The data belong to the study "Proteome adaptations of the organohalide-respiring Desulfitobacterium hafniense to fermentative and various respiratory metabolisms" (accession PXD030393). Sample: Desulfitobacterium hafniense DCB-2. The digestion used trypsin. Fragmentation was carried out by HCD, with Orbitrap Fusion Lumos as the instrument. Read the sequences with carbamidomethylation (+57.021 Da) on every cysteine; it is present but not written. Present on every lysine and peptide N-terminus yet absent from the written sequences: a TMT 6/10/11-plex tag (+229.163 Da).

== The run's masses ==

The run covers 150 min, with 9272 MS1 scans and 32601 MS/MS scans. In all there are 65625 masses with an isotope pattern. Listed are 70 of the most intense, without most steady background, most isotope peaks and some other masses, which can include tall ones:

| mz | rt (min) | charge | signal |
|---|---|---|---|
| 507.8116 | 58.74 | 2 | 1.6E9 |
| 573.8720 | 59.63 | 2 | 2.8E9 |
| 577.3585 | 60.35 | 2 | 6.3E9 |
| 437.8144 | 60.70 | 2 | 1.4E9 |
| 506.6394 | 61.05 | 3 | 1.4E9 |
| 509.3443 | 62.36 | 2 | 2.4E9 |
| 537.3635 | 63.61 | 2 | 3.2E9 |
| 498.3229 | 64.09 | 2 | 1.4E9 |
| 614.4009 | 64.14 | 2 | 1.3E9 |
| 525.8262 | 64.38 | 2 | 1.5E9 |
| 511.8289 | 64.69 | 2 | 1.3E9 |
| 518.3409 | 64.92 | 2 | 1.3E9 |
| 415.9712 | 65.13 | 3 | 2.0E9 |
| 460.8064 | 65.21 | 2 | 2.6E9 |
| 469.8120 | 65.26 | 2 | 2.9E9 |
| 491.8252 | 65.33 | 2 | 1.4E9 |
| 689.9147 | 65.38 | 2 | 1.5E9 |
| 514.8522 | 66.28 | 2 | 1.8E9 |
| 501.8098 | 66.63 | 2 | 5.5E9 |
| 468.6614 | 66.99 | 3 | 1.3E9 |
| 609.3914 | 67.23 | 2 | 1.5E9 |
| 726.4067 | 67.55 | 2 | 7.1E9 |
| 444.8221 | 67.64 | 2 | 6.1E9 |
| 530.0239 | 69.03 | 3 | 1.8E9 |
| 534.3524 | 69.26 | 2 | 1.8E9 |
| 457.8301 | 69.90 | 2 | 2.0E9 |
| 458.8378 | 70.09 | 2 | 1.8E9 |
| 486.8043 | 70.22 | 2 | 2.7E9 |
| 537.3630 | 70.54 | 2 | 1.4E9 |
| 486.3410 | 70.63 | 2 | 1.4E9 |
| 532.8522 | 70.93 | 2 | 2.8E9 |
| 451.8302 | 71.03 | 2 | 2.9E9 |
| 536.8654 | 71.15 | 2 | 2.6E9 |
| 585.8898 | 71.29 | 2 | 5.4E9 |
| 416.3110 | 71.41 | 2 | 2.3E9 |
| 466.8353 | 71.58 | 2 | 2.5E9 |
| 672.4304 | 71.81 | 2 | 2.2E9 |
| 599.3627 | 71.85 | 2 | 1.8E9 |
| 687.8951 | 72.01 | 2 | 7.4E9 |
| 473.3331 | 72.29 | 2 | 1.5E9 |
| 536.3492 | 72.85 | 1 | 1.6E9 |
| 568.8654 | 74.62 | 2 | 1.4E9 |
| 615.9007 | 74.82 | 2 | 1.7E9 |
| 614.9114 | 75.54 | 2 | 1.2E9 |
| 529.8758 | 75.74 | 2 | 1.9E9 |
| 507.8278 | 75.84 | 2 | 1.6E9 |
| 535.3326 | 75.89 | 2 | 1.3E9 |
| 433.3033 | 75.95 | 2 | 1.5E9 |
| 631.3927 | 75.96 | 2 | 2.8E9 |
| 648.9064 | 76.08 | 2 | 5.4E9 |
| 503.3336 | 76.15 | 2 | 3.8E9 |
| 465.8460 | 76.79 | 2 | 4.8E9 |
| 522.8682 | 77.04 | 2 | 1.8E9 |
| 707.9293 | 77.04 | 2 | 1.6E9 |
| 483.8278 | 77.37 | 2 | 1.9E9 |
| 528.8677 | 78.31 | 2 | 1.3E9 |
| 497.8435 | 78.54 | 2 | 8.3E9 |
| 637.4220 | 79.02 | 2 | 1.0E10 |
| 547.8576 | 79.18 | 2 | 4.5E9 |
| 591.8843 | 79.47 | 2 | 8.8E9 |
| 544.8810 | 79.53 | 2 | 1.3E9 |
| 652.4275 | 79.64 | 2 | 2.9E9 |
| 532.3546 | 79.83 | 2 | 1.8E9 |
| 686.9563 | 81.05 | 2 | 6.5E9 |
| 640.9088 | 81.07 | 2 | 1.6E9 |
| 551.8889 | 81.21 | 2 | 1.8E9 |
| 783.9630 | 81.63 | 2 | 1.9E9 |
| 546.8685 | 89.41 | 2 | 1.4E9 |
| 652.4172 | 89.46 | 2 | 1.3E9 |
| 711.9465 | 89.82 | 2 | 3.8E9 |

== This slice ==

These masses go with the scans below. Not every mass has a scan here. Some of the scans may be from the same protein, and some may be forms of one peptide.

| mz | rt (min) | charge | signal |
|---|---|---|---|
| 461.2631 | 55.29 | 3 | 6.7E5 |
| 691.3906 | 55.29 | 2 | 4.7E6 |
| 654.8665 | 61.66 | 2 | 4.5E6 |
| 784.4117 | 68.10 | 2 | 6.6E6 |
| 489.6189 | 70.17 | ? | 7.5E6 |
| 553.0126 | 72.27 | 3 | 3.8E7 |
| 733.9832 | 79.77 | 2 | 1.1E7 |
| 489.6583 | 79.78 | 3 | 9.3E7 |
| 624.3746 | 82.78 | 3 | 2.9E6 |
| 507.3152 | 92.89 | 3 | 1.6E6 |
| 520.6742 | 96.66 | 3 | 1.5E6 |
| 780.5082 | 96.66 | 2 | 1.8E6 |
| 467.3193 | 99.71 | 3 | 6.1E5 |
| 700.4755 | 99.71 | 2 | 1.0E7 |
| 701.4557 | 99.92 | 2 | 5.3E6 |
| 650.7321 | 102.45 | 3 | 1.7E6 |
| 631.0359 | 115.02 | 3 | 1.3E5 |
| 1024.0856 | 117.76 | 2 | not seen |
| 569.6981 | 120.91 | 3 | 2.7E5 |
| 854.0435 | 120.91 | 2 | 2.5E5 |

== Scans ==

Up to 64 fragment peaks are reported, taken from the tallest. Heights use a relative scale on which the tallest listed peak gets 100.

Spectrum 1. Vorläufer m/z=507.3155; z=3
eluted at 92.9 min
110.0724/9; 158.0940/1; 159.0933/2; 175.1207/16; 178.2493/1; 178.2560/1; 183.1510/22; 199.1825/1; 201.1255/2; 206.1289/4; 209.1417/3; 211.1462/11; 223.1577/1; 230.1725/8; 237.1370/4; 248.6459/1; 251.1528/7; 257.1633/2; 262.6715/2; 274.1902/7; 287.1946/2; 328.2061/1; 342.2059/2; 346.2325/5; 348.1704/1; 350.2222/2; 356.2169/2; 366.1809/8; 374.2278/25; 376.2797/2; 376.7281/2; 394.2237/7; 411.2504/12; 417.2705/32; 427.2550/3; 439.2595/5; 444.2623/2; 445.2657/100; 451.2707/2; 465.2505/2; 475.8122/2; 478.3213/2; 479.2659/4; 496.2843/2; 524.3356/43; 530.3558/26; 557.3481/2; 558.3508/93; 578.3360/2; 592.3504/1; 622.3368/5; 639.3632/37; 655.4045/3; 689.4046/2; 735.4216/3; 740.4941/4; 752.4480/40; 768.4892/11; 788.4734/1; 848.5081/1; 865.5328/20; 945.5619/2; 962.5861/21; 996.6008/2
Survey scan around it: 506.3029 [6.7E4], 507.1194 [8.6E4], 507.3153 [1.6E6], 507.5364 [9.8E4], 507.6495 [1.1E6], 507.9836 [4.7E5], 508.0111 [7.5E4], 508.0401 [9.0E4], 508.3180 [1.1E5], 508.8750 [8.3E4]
Top candidate: GSAIPLIDLHVR
Confidence in the match: 0.99
From: CheW protein (Dhaf_4120, B8FTN7)
Fragment matches: 110.07 imm. H, 158.09 y1-17, 175.12 y1, 183.15 int. IP-28, 206.13 y3^2, 209.14 int. HV-28, 211.15 int. IP, 223.16 int. LH-28, 230.17 tag ion, 237.14 int. HV, 251.15 int. LH, 257.16 y2-17, 262.67 y4^2, 274.19 y2, 287.19 b1, 342.21 int. LID, 346.23 a2, 350.22 int. LHV, 356.22 b2-18, 366.18 int. DLH, 374.23 b2, 376.73 y6^2, 394.22 y3-17, 411.25 y3, 417.27 a3, 427.26 b3-18, 439.26 int. PLID, 445.27 b3, 465.25 int. DLHV, 479.27 int. IDLH, 524.34 y4, 530.36 a4, 558.35 b4, 622.34 y5-17, 639.36 y5, 655.40 b5, 689.40 int. PLIDLH, 735.42 y6-17, 740.49 a6, 752.45 y6, 768.49 b6, 848.51 y7-17, 865.53 y7, 945.56 y8-17, 962.59 y8, 996.60 b8

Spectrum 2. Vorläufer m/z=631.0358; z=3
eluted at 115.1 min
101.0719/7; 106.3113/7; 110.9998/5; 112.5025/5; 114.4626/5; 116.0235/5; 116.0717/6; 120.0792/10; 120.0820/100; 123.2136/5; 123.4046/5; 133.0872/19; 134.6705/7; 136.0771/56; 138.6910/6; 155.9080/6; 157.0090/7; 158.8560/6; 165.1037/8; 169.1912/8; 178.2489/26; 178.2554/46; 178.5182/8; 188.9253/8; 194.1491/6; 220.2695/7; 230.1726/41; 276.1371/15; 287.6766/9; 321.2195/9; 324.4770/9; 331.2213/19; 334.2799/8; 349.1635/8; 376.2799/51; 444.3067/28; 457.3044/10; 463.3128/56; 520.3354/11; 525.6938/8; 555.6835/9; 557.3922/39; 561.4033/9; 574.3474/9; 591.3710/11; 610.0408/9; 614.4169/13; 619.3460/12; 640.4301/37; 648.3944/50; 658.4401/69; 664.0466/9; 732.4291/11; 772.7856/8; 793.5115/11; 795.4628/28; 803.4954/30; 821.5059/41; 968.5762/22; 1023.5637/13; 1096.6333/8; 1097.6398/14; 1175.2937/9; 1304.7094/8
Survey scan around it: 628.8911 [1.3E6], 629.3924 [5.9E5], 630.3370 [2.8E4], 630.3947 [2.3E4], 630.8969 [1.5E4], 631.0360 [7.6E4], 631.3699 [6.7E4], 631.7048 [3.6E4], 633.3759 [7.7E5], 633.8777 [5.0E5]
Top candidate: TLLTYFQFGQSK
Confidence in the match: 0.99
From: Transcriptional regulator, CdaR (Dhaf_0552, B8FUX3)
Fragment matches: 101.07 imm. Q, 120.08 imm. F, 136.08 imm. Y, 230.17 tag ion, 276.14 int. FQ, 287.68 y3-17^2, 331.22 b1, 376.28 y1, 444.31 b2, 463.31 y2, 557.39 b3, 574.35 y3-17, 591.37 y3, 640.43 b4-18, 648.39 y4, 658.44 b4, 793.51 a5, 795.46 y5, 803.50 b5-18, 821.51 b5, 968.58 b6, 1096.63 b7

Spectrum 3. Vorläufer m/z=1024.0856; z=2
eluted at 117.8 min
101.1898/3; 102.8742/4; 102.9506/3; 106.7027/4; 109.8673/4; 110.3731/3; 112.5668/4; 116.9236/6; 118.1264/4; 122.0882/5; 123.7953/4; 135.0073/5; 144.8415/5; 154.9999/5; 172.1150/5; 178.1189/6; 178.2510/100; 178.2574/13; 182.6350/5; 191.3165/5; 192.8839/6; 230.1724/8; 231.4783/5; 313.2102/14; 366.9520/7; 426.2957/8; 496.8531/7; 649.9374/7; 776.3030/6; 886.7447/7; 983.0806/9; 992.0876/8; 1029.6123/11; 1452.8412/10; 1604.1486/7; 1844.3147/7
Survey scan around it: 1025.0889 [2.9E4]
Top candidate: unassigned

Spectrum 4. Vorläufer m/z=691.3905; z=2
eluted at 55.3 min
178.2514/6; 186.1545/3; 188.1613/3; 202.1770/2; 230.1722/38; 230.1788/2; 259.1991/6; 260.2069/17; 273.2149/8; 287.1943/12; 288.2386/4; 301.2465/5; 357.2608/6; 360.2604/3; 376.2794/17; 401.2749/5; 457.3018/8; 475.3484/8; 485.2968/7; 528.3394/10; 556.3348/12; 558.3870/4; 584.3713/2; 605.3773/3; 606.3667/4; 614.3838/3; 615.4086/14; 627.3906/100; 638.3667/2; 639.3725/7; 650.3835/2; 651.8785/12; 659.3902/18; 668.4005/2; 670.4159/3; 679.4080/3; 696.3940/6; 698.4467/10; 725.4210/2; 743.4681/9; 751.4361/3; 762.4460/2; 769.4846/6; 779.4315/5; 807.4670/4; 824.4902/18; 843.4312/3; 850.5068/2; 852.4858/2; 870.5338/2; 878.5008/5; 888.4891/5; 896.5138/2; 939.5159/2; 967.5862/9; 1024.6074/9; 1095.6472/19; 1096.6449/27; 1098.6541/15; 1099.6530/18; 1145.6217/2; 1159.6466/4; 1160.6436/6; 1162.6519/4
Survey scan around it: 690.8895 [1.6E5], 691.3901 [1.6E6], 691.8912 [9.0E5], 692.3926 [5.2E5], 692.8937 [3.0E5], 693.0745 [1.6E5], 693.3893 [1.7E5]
Top candidate: GPTAM(ox)GM(ox)VK
Confidence in the match: 0.90
From: Uncharacterized protein (Dhaf_2612, B8FVC9)
Fragment matches: 230.17 tag ion, 259.20 a1, 287.19 b1, 376.28 y1, 457.30 a3, 475.35 y2, 485.30 b3, 528.34 a4, 556.33 b4, 558.39 y3-64, 615.41 y4-64, 639.37 b5-64, 659.39 precursor-64^2, 679.41 y4, 696.39 b6-64, 762.45 y5-64, 843.43 b7-64

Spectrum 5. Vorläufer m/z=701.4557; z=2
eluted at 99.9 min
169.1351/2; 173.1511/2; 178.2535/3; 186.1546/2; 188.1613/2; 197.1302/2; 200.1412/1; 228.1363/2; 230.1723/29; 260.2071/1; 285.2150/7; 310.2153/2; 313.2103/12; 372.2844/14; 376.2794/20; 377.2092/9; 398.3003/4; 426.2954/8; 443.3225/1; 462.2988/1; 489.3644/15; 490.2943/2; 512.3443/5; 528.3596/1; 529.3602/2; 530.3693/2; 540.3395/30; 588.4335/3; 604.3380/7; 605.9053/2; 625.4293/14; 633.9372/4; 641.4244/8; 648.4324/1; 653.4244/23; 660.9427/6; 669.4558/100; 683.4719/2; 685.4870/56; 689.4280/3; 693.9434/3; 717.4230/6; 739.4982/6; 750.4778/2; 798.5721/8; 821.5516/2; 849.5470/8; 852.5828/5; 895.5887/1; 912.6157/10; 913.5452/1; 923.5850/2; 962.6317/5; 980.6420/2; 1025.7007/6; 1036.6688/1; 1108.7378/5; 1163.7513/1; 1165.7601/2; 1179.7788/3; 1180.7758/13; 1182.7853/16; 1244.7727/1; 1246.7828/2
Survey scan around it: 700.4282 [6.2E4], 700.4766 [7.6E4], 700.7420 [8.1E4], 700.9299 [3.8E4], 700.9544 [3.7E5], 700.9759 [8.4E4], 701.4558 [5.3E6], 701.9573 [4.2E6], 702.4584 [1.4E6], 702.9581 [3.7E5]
Top candidate: M(ox)INLPVLK
Confidence in the match: 0.99
From: Extracellular solute-binding protein family 5 (Dhaf_0331, B8G0X9)
Fragment matches: 230.17 tag ion, 310.22 int. LPV, 376.28 y1, 377.21 b1, 426.30 b2-64, 462.30 a2, 489.36 y2, 490.29 b2, 540.34 b3-64, 588.43 y3, 604.34 b3, 653.42 b4-64, 669.46 precursor-64^2, 685.49 y4, 689.43 a4, 717.42 b4, 750.48 b5-64, 798.57 y5, 849.55 b6-64, 895.59 y6-17, 912.62 y6, 913.55 b6, 962.63 b7-64, 1025.70 y7

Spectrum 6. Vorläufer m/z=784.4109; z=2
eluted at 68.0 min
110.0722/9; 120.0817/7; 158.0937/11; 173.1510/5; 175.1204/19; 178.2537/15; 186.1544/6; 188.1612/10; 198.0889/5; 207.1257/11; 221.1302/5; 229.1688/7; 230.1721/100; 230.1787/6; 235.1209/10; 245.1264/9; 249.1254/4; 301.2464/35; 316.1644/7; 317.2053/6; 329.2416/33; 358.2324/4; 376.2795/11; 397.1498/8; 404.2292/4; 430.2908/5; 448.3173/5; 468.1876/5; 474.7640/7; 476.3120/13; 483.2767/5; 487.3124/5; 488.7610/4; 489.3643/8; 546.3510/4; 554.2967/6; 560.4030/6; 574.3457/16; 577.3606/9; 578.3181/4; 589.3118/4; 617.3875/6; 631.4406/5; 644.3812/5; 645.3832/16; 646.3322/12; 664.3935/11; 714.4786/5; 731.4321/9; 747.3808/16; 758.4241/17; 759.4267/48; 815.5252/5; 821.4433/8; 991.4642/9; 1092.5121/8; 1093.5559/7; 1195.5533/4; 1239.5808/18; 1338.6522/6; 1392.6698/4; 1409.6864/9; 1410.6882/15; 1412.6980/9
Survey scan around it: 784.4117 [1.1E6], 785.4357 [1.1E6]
Top candidate: unassigned

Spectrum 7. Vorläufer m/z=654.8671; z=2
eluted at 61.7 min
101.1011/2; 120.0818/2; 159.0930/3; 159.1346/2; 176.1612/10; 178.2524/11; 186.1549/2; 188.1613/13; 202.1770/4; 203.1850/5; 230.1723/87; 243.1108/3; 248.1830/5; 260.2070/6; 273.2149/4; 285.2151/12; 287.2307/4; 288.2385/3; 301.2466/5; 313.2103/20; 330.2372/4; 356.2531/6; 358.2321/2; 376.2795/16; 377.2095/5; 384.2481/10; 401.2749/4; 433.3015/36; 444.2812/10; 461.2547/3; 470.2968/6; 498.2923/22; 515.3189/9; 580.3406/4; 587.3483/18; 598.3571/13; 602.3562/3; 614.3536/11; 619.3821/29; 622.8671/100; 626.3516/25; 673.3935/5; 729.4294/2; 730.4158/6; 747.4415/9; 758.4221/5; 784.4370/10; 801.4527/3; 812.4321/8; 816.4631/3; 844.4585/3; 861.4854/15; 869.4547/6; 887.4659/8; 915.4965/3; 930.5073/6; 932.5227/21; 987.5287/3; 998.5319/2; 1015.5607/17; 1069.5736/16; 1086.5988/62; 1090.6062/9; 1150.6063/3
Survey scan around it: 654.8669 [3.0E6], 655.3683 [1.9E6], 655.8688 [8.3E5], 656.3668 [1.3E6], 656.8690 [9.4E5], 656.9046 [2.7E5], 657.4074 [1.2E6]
Top candidate: M(ox)ANQWGK
Confidence in the match: 0.99
From: Trigger factor domain protein (Dhaf_0724, B8FW02)
Fragment matches: 159.09 imm. W, 230.17 tag ion, 376.28 y1, 377.21 b1, 384.25 b2-64, 433.30 y2, 498.29 b3-64, 602.36 y3-17, 619.38 y3, 622.87 precursor-64^2, 626.35 b4-64, 729.43 y4-18, 730.42 y4-17, 747.44 y4, 812.43 b5-64, 844.46 y5-17, 861.49 y5, 869.45 b6-64, 915.50 y6-17, 932.52 y6

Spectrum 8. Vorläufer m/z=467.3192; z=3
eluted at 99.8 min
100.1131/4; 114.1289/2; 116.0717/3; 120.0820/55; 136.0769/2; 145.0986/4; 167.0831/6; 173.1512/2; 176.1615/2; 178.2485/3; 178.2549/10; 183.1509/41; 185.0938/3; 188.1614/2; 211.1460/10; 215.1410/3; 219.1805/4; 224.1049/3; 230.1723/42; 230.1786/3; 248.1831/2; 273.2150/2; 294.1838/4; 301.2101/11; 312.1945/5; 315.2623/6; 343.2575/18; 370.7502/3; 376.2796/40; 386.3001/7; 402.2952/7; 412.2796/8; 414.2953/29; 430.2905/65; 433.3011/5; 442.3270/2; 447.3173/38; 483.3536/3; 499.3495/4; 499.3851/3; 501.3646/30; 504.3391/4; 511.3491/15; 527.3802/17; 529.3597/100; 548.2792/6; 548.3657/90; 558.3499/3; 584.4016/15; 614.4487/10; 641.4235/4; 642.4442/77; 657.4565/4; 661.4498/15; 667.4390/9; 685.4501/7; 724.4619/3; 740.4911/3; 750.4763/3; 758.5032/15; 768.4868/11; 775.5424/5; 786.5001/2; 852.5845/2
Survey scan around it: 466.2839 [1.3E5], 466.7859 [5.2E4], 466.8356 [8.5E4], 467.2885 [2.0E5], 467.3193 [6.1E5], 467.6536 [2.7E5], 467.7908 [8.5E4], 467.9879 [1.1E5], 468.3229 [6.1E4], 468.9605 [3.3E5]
Top candidate: LSVIPITAK
Confidence in the match: 0.99
From: Thiamine diphosphokinase (Dhaf_3841, B8FS69)
Fragment matches: 183.15 int. IP-28, 211.15 int. IP, 215.14 int. IT, 230.17 tag ion, 294.18 int. PIT-18, 312.19 int. PIT, 315.26 a1, 343.26 b1, 370.75 y5-18^2, 376.28 y1, 402.30 a2, 412.28 b2-18, 430.29 b2, 447.32 y2, 501.36 a3, 511.35 b3-18, 529.36 b3, 548.37 y3, 614.45 a4, 642.44 b4, 661.45 y4, 740.49 y5-18, 758.50 y5, 852.58 b6

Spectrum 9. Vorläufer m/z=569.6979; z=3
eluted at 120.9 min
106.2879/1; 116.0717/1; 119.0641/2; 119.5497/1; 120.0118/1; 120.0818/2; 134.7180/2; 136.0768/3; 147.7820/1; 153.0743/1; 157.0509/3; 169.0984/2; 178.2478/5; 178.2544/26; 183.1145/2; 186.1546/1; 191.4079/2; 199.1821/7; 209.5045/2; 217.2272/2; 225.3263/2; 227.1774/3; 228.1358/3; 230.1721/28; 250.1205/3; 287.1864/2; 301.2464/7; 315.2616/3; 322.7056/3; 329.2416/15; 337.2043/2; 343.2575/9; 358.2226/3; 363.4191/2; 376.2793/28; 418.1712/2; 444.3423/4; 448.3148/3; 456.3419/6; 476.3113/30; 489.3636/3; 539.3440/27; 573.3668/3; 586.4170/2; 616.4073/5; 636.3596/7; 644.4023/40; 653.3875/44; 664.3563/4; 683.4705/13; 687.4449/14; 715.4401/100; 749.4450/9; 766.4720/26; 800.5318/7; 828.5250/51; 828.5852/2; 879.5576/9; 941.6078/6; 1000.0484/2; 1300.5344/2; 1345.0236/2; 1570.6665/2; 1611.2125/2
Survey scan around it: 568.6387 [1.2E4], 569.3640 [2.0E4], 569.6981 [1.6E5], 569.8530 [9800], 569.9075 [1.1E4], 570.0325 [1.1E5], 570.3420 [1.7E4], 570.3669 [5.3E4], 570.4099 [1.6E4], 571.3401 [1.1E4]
Top candidate: VFPAAIILNYK
Confidence in the match: 0.99
From: Transcriptional regulator, CdaR (Dhaf_0552, B8FUX3)
Fragment matches: 120.08 imm. F, 136.08 imm. Y, 169.10 int. PA, 199.18 int. II-28, 227.18 int. II, 228.14 int. LN, 230.17 tag ion, 301.25 a1, 329.24 b1, 376.28 y1, 448.31 a2, 476.31 b2, 539.34 y2, 573.37 b3, 616.41 a4, 636.36 y3-17, 644.40 b4, 653.39 y3, 687.44 a5, 715.44 b5, 749.45 y4-17, 766.47 y4, 800.53 a6, 828.53 b6, 879.56 y5, 941.61 b7

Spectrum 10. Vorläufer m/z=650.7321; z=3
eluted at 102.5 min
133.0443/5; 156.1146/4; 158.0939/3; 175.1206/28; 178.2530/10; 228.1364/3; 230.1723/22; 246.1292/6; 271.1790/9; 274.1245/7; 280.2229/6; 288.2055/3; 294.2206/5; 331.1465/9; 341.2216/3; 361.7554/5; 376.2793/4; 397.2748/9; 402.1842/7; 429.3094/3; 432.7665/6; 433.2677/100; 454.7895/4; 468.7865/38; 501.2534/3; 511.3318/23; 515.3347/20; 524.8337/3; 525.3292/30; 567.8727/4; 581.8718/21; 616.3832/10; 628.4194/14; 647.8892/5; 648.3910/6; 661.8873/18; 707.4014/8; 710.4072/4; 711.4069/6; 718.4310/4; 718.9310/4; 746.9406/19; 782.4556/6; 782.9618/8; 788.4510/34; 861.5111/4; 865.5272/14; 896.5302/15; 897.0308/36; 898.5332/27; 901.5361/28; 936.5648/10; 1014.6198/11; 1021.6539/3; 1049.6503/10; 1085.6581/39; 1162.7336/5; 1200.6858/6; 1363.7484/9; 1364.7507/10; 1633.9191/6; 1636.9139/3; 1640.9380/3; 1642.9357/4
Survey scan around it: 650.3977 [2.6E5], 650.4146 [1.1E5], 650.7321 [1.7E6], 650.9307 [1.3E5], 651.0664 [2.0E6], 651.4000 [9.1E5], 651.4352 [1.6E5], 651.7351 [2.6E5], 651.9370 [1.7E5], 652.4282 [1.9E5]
Top candidate: KYDAIICLGAVIR
Confidence in the match: 0.99
From: 6,7-dimethyl-8-ribityllumazine synthase (ribH, B8FXB6)
Fragment matches: 133.04 imm. C(cam), 158.09 y1-17, 175.12 y1, 228.14 int. GAV, 230.17 tag ion, 246.13 int. IC-28, 271.18 y2-17, 274.12 int. IC, 288.21 y2, 294.22 b1^2, 331.15 int. CLG, 341.22 int. LGAV, 402.18 int. CLGA, 433.27 b3^2, 468.79 b4^2, 515.33 y5, 525.33 b5^2, 581.87 b6^2, 628.42 y6, 661.89 b7^2, 718.43 b8^2, 718.93 b8^2+i, 746.94 b9^2, 782.46 b10^2, 782.96 b10^2+i, 788.45 y7, 865.53 b3, 901.54 y8, 936.56 b4, 1014.62 y9, 1021.65 a5, 1049.65 b5, 1085.66 y10, 1162.73 b6, 1200.69 y11, 1363.75 y12, 1364.75 y12+i

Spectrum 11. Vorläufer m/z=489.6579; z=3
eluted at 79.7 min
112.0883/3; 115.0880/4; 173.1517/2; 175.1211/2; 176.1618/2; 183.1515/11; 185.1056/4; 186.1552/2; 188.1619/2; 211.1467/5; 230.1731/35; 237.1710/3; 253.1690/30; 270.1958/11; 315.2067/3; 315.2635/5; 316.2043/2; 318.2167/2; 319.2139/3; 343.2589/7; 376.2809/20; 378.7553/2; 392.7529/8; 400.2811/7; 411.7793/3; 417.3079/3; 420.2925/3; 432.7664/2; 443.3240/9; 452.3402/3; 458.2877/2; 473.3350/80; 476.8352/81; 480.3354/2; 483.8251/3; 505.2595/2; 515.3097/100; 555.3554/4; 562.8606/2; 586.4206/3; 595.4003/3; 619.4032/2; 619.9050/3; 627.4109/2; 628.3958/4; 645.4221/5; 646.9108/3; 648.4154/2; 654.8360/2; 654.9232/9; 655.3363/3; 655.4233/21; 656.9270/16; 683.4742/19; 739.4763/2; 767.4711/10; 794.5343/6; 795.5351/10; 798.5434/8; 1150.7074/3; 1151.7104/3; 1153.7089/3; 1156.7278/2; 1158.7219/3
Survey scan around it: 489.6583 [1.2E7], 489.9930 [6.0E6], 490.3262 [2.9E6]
Top candidate: LGDIRPIPK
Confidence in the match: 0.99
From: CheW protein (Dhaf_4120, B8FTN7)
Fragment matches: 112.09 imm. R-17, 183.15 int. PI-28, 211.15 int. PI, 230.17 tag ion, 237.17 y2^2, 270.20 int. IR, 315.26 a1, 343.26 b1, 376.28 y1, 392.75 b5^2, 400.28 b2, 411.78 y5-17^2, 420.29 y5^2, 432.77 b6-17^2, 473.34 y2, 476.84 y6^2, 480.34 int. IRPI, 515.31 b3, 562.86 y8^2, 586.42 y3, 628.40 b4, 683.47 y4, 767.47 b5-17

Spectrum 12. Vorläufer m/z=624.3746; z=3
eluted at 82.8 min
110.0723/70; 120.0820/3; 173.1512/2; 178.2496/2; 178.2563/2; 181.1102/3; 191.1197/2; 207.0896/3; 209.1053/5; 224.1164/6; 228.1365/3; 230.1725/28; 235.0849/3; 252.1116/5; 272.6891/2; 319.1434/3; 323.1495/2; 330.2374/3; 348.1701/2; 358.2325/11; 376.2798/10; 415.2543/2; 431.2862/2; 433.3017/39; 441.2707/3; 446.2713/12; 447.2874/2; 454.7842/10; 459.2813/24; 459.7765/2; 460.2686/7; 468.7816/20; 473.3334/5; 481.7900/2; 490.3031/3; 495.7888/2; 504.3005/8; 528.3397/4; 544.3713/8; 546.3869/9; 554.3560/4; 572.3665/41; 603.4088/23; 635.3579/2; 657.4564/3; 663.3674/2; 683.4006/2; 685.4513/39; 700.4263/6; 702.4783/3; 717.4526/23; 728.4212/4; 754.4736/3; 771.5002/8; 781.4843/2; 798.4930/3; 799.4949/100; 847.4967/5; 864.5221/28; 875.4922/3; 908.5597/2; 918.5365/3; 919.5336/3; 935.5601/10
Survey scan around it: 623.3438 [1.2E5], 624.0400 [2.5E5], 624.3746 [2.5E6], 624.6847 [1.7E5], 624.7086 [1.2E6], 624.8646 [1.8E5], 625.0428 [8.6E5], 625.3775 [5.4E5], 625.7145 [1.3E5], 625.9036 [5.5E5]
Top candidate: QTIINHAFNGIGK
Confidence in the match: 0.99
From: Extracellular solute-binding protein family 5 (Dhaf_0331, B8G0X9)
Fragment matches: 110.07 imm. H, 120.08 imm. F, 181.11 int. HA-28, 209.11 int. HA, 224.12 int. NH-28, 228.14 int. IN, 230.17 tag ion, 252.11 int. NH, 319.14 int. FNG, 323.15 int. NHA, 330.24 a1, 358.23 b1, 376.28 y1, 431.29 a2, 433.30 y2, 441.27 b2-18, 459.28 b2, 459.78 b6-18^2, 460.27 b6-17^2, 468.78 b6^2, 495.79 b7-17^2, 504.30 b7^2, 544.37 a3, 546.39 y3, 554.36 b3-18, 572.37 b3, 603.41 y4, 657.46 a4, 663.37 b10^2, 685.45 b4, 700.43 y5-17, 717.45 y5, 771.50 a5, 781.48 b5-18, 799.49 b5, 847.50 y6-17, 864.52 y6, 918.54 b6-18, 919.53 b6-17, 935.56 y7

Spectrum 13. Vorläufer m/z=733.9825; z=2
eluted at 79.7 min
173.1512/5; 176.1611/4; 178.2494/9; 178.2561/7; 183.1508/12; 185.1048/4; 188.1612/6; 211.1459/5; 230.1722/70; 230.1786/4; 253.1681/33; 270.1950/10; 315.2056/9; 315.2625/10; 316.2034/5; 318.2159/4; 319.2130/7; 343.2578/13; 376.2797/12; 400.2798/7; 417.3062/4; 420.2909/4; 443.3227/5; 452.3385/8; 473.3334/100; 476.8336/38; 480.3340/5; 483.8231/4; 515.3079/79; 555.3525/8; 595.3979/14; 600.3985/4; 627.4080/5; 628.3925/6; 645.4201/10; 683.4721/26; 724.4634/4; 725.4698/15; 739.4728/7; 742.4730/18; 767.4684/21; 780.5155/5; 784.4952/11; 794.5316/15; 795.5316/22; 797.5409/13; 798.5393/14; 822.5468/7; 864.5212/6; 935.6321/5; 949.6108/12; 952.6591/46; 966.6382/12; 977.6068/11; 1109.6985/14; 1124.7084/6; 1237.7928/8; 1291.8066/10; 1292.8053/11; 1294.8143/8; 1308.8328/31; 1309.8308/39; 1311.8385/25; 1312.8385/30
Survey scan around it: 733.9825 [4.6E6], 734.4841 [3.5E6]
Same neutral mass as scan 11, at another charge and at about the same time. The peaks in common include that scan's b2, b3, b4, y1, y2, y4, y5^2 and y6^2.
Top candidate: LGDIRPIPK
Confidence in the match: 0.99
From: CheW protein (Dhaf_4120, B8FTN7)
Fragment matches: 183.15 int. PI-28, 211.15 int. PI, 230.17 tag ion, 270.20 int. IR, 315.26 a1, 343.26 b1, 376.28 y1, 400.28 b2, 420.29 y5^2, 473.33 y2, 476.83 y6^2, 480.33 int. IRPI, 515.31 b3, 600.40 a4, 628.39 b4, 683.47 y4, 725.47 precursor-17^2, 767.47 b5-17, 784.50 b5, 822.55 y5-17, 864.52 b6-17, 935.63 y6-17, 952.66 y6, 977.61 b7-17, 1124.71 y8

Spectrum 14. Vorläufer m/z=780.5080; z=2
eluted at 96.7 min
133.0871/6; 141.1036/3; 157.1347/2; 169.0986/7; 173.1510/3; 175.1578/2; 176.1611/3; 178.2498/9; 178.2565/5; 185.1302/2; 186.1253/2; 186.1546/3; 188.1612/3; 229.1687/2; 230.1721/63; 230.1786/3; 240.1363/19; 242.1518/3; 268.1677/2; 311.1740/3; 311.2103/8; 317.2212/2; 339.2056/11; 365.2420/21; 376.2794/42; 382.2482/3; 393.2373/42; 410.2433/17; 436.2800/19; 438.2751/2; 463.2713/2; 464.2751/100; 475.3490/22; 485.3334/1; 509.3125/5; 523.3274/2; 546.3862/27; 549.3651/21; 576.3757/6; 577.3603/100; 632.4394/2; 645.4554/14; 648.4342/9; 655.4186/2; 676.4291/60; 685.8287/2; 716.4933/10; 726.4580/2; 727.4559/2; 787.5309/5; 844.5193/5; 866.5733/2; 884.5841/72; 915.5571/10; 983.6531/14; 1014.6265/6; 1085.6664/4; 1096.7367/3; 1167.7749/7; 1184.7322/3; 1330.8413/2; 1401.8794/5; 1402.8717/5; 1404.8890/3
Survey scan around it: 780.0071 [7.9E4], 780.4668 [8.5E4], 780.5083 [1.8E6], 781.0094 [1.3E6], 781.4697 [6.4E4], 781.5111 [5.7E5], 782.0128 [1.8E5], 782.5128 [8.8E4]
Top candidate: YAIVPAAVAVK
Confidence in the match: 0.99
From: Uncharacterized protein (Dhaf_2612, B8FVC9)
Fragment matches: 141.10 int. PA-28, 157.13 int. AI-28, 169.10 int. PA, 185.13 int. AI, 230.17 tag ion, 240.14 int. PAA, 242.15 int. AAV, 268.17 int. VPA, 339.21 int. VPAA, 365.24 a1, 376.28 y1, 393.24 b1, 410.24 int. PAAVA, 436.28 a2, 464.28 b2, 475.35 y2, 509.31 int. PAAVAV, 546.39 y3, 549.37 a3, 577.36 b3, 645.46 y4, 648.43 a4, 676.43 b4, 716.49 y5, 787.53 y6, 844.52 b6, 884.58 y7, 915.56 b7, 983.65 y8, 1014.63 b8, 1085.67 b9, 1096.74 y9, 1167.77 y10, 1184.73 b10

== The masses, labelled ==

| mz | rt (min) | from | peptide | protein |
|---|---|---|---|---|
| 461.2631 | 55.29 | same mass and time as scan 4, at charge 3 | GPTAM(ox)GM(ox)VK | Uncharacterized protein (B8FVC9) |
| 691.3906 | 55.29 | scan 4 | GPTAM(ox)GM(ox)VK | Uncharacterized protein (B8FVC9) |
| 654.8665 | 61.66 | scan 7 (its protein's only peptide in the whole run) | M(ox)ANQWGK | Trigger factor domain protein (B8FW02) (rests on one peptide) |
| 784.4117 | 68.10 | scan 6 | unlabelled | - |
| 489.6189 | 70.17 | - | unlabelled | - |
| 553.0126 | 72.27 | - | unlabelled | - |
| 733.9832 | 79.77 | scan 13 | LGDIRPIPK | CheW protein (B8FTN7) |
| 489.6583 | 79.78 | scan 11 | LGDIRPIPK | CheW protein (B8FTN7) |
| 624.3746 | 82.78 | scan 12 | QTIINHAFNGIGK | Extracellular solute-binding protein family 5 (B8G0X9) |
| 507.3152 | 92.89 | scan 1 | GSAIPLIDLHVR | CheW protein (B8FTN7) |
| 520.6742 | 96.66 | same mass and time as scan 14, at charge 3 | YAIVPAAVAVK | Uncharacterized protein (B8FVC9) |
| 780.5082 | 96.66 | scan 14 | YAIVPAAVAVK | Uncharacterized protein (B8FVC9) |
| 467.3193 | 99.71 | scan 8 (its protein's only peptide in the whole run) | LSVIPITAK | Thiamine diphosphokinase (B8FS69) (rests on one peptide) |
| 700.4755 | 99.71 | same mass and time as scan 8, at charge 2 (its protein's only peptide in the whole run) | LSVIPITAK | Thiamine diphosphokinase (B8FS69) (rests on one peptide) |
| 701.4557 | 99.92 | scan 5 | M(ox)INLPVLK | Extracellular solute-binding protein family 5 (B8G0X9) |
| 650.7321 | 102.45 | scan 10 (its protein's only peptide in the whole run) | KYDAIICLGAVIR | ribH (rests on one peptide) |
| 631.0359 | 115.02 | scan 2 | TLLTYFQFGQSK | Transcriptional regulator, CdaR (B8FUX3) |
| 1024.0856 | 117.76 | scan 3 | unlabelled | - |
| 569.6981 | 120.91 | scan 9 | VFPAAIILNYK | Transcriptional regulator, CdaR (B8FUX3) |
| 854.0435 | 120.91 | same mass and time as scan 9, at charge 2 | VFPAAIILNYK | Transcriptional regulator, CdaR (B8FUX3) |

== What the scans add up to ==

- Scans 1, 11 and 13: 2 peptides of CheW protein (Dhaf_4120, B8FTN7). These scans cover residues 28-36 and 49-60 of its 151 residues.
- Scans 2 and 9: 2 peptides of Transcriptional regulator, CdaR (Dhaf_0552, B8FUX3). These scans cover residues 324-334 and 449-460 of its 513 residues.
- Scans 4 and 14: 2 peptides of Uncharacterized protein (Dhaf_2612, B8FVC9). These scans cover residues 57-65 and 290-300 of its 347 residues.
- Scans 5 and 12: 2 peptides of Extracellular solute-binding protein family 5 (Dhaf_0331, B8G0X9). These scans cover residues 274-281 and 316-328 of its 542 residues.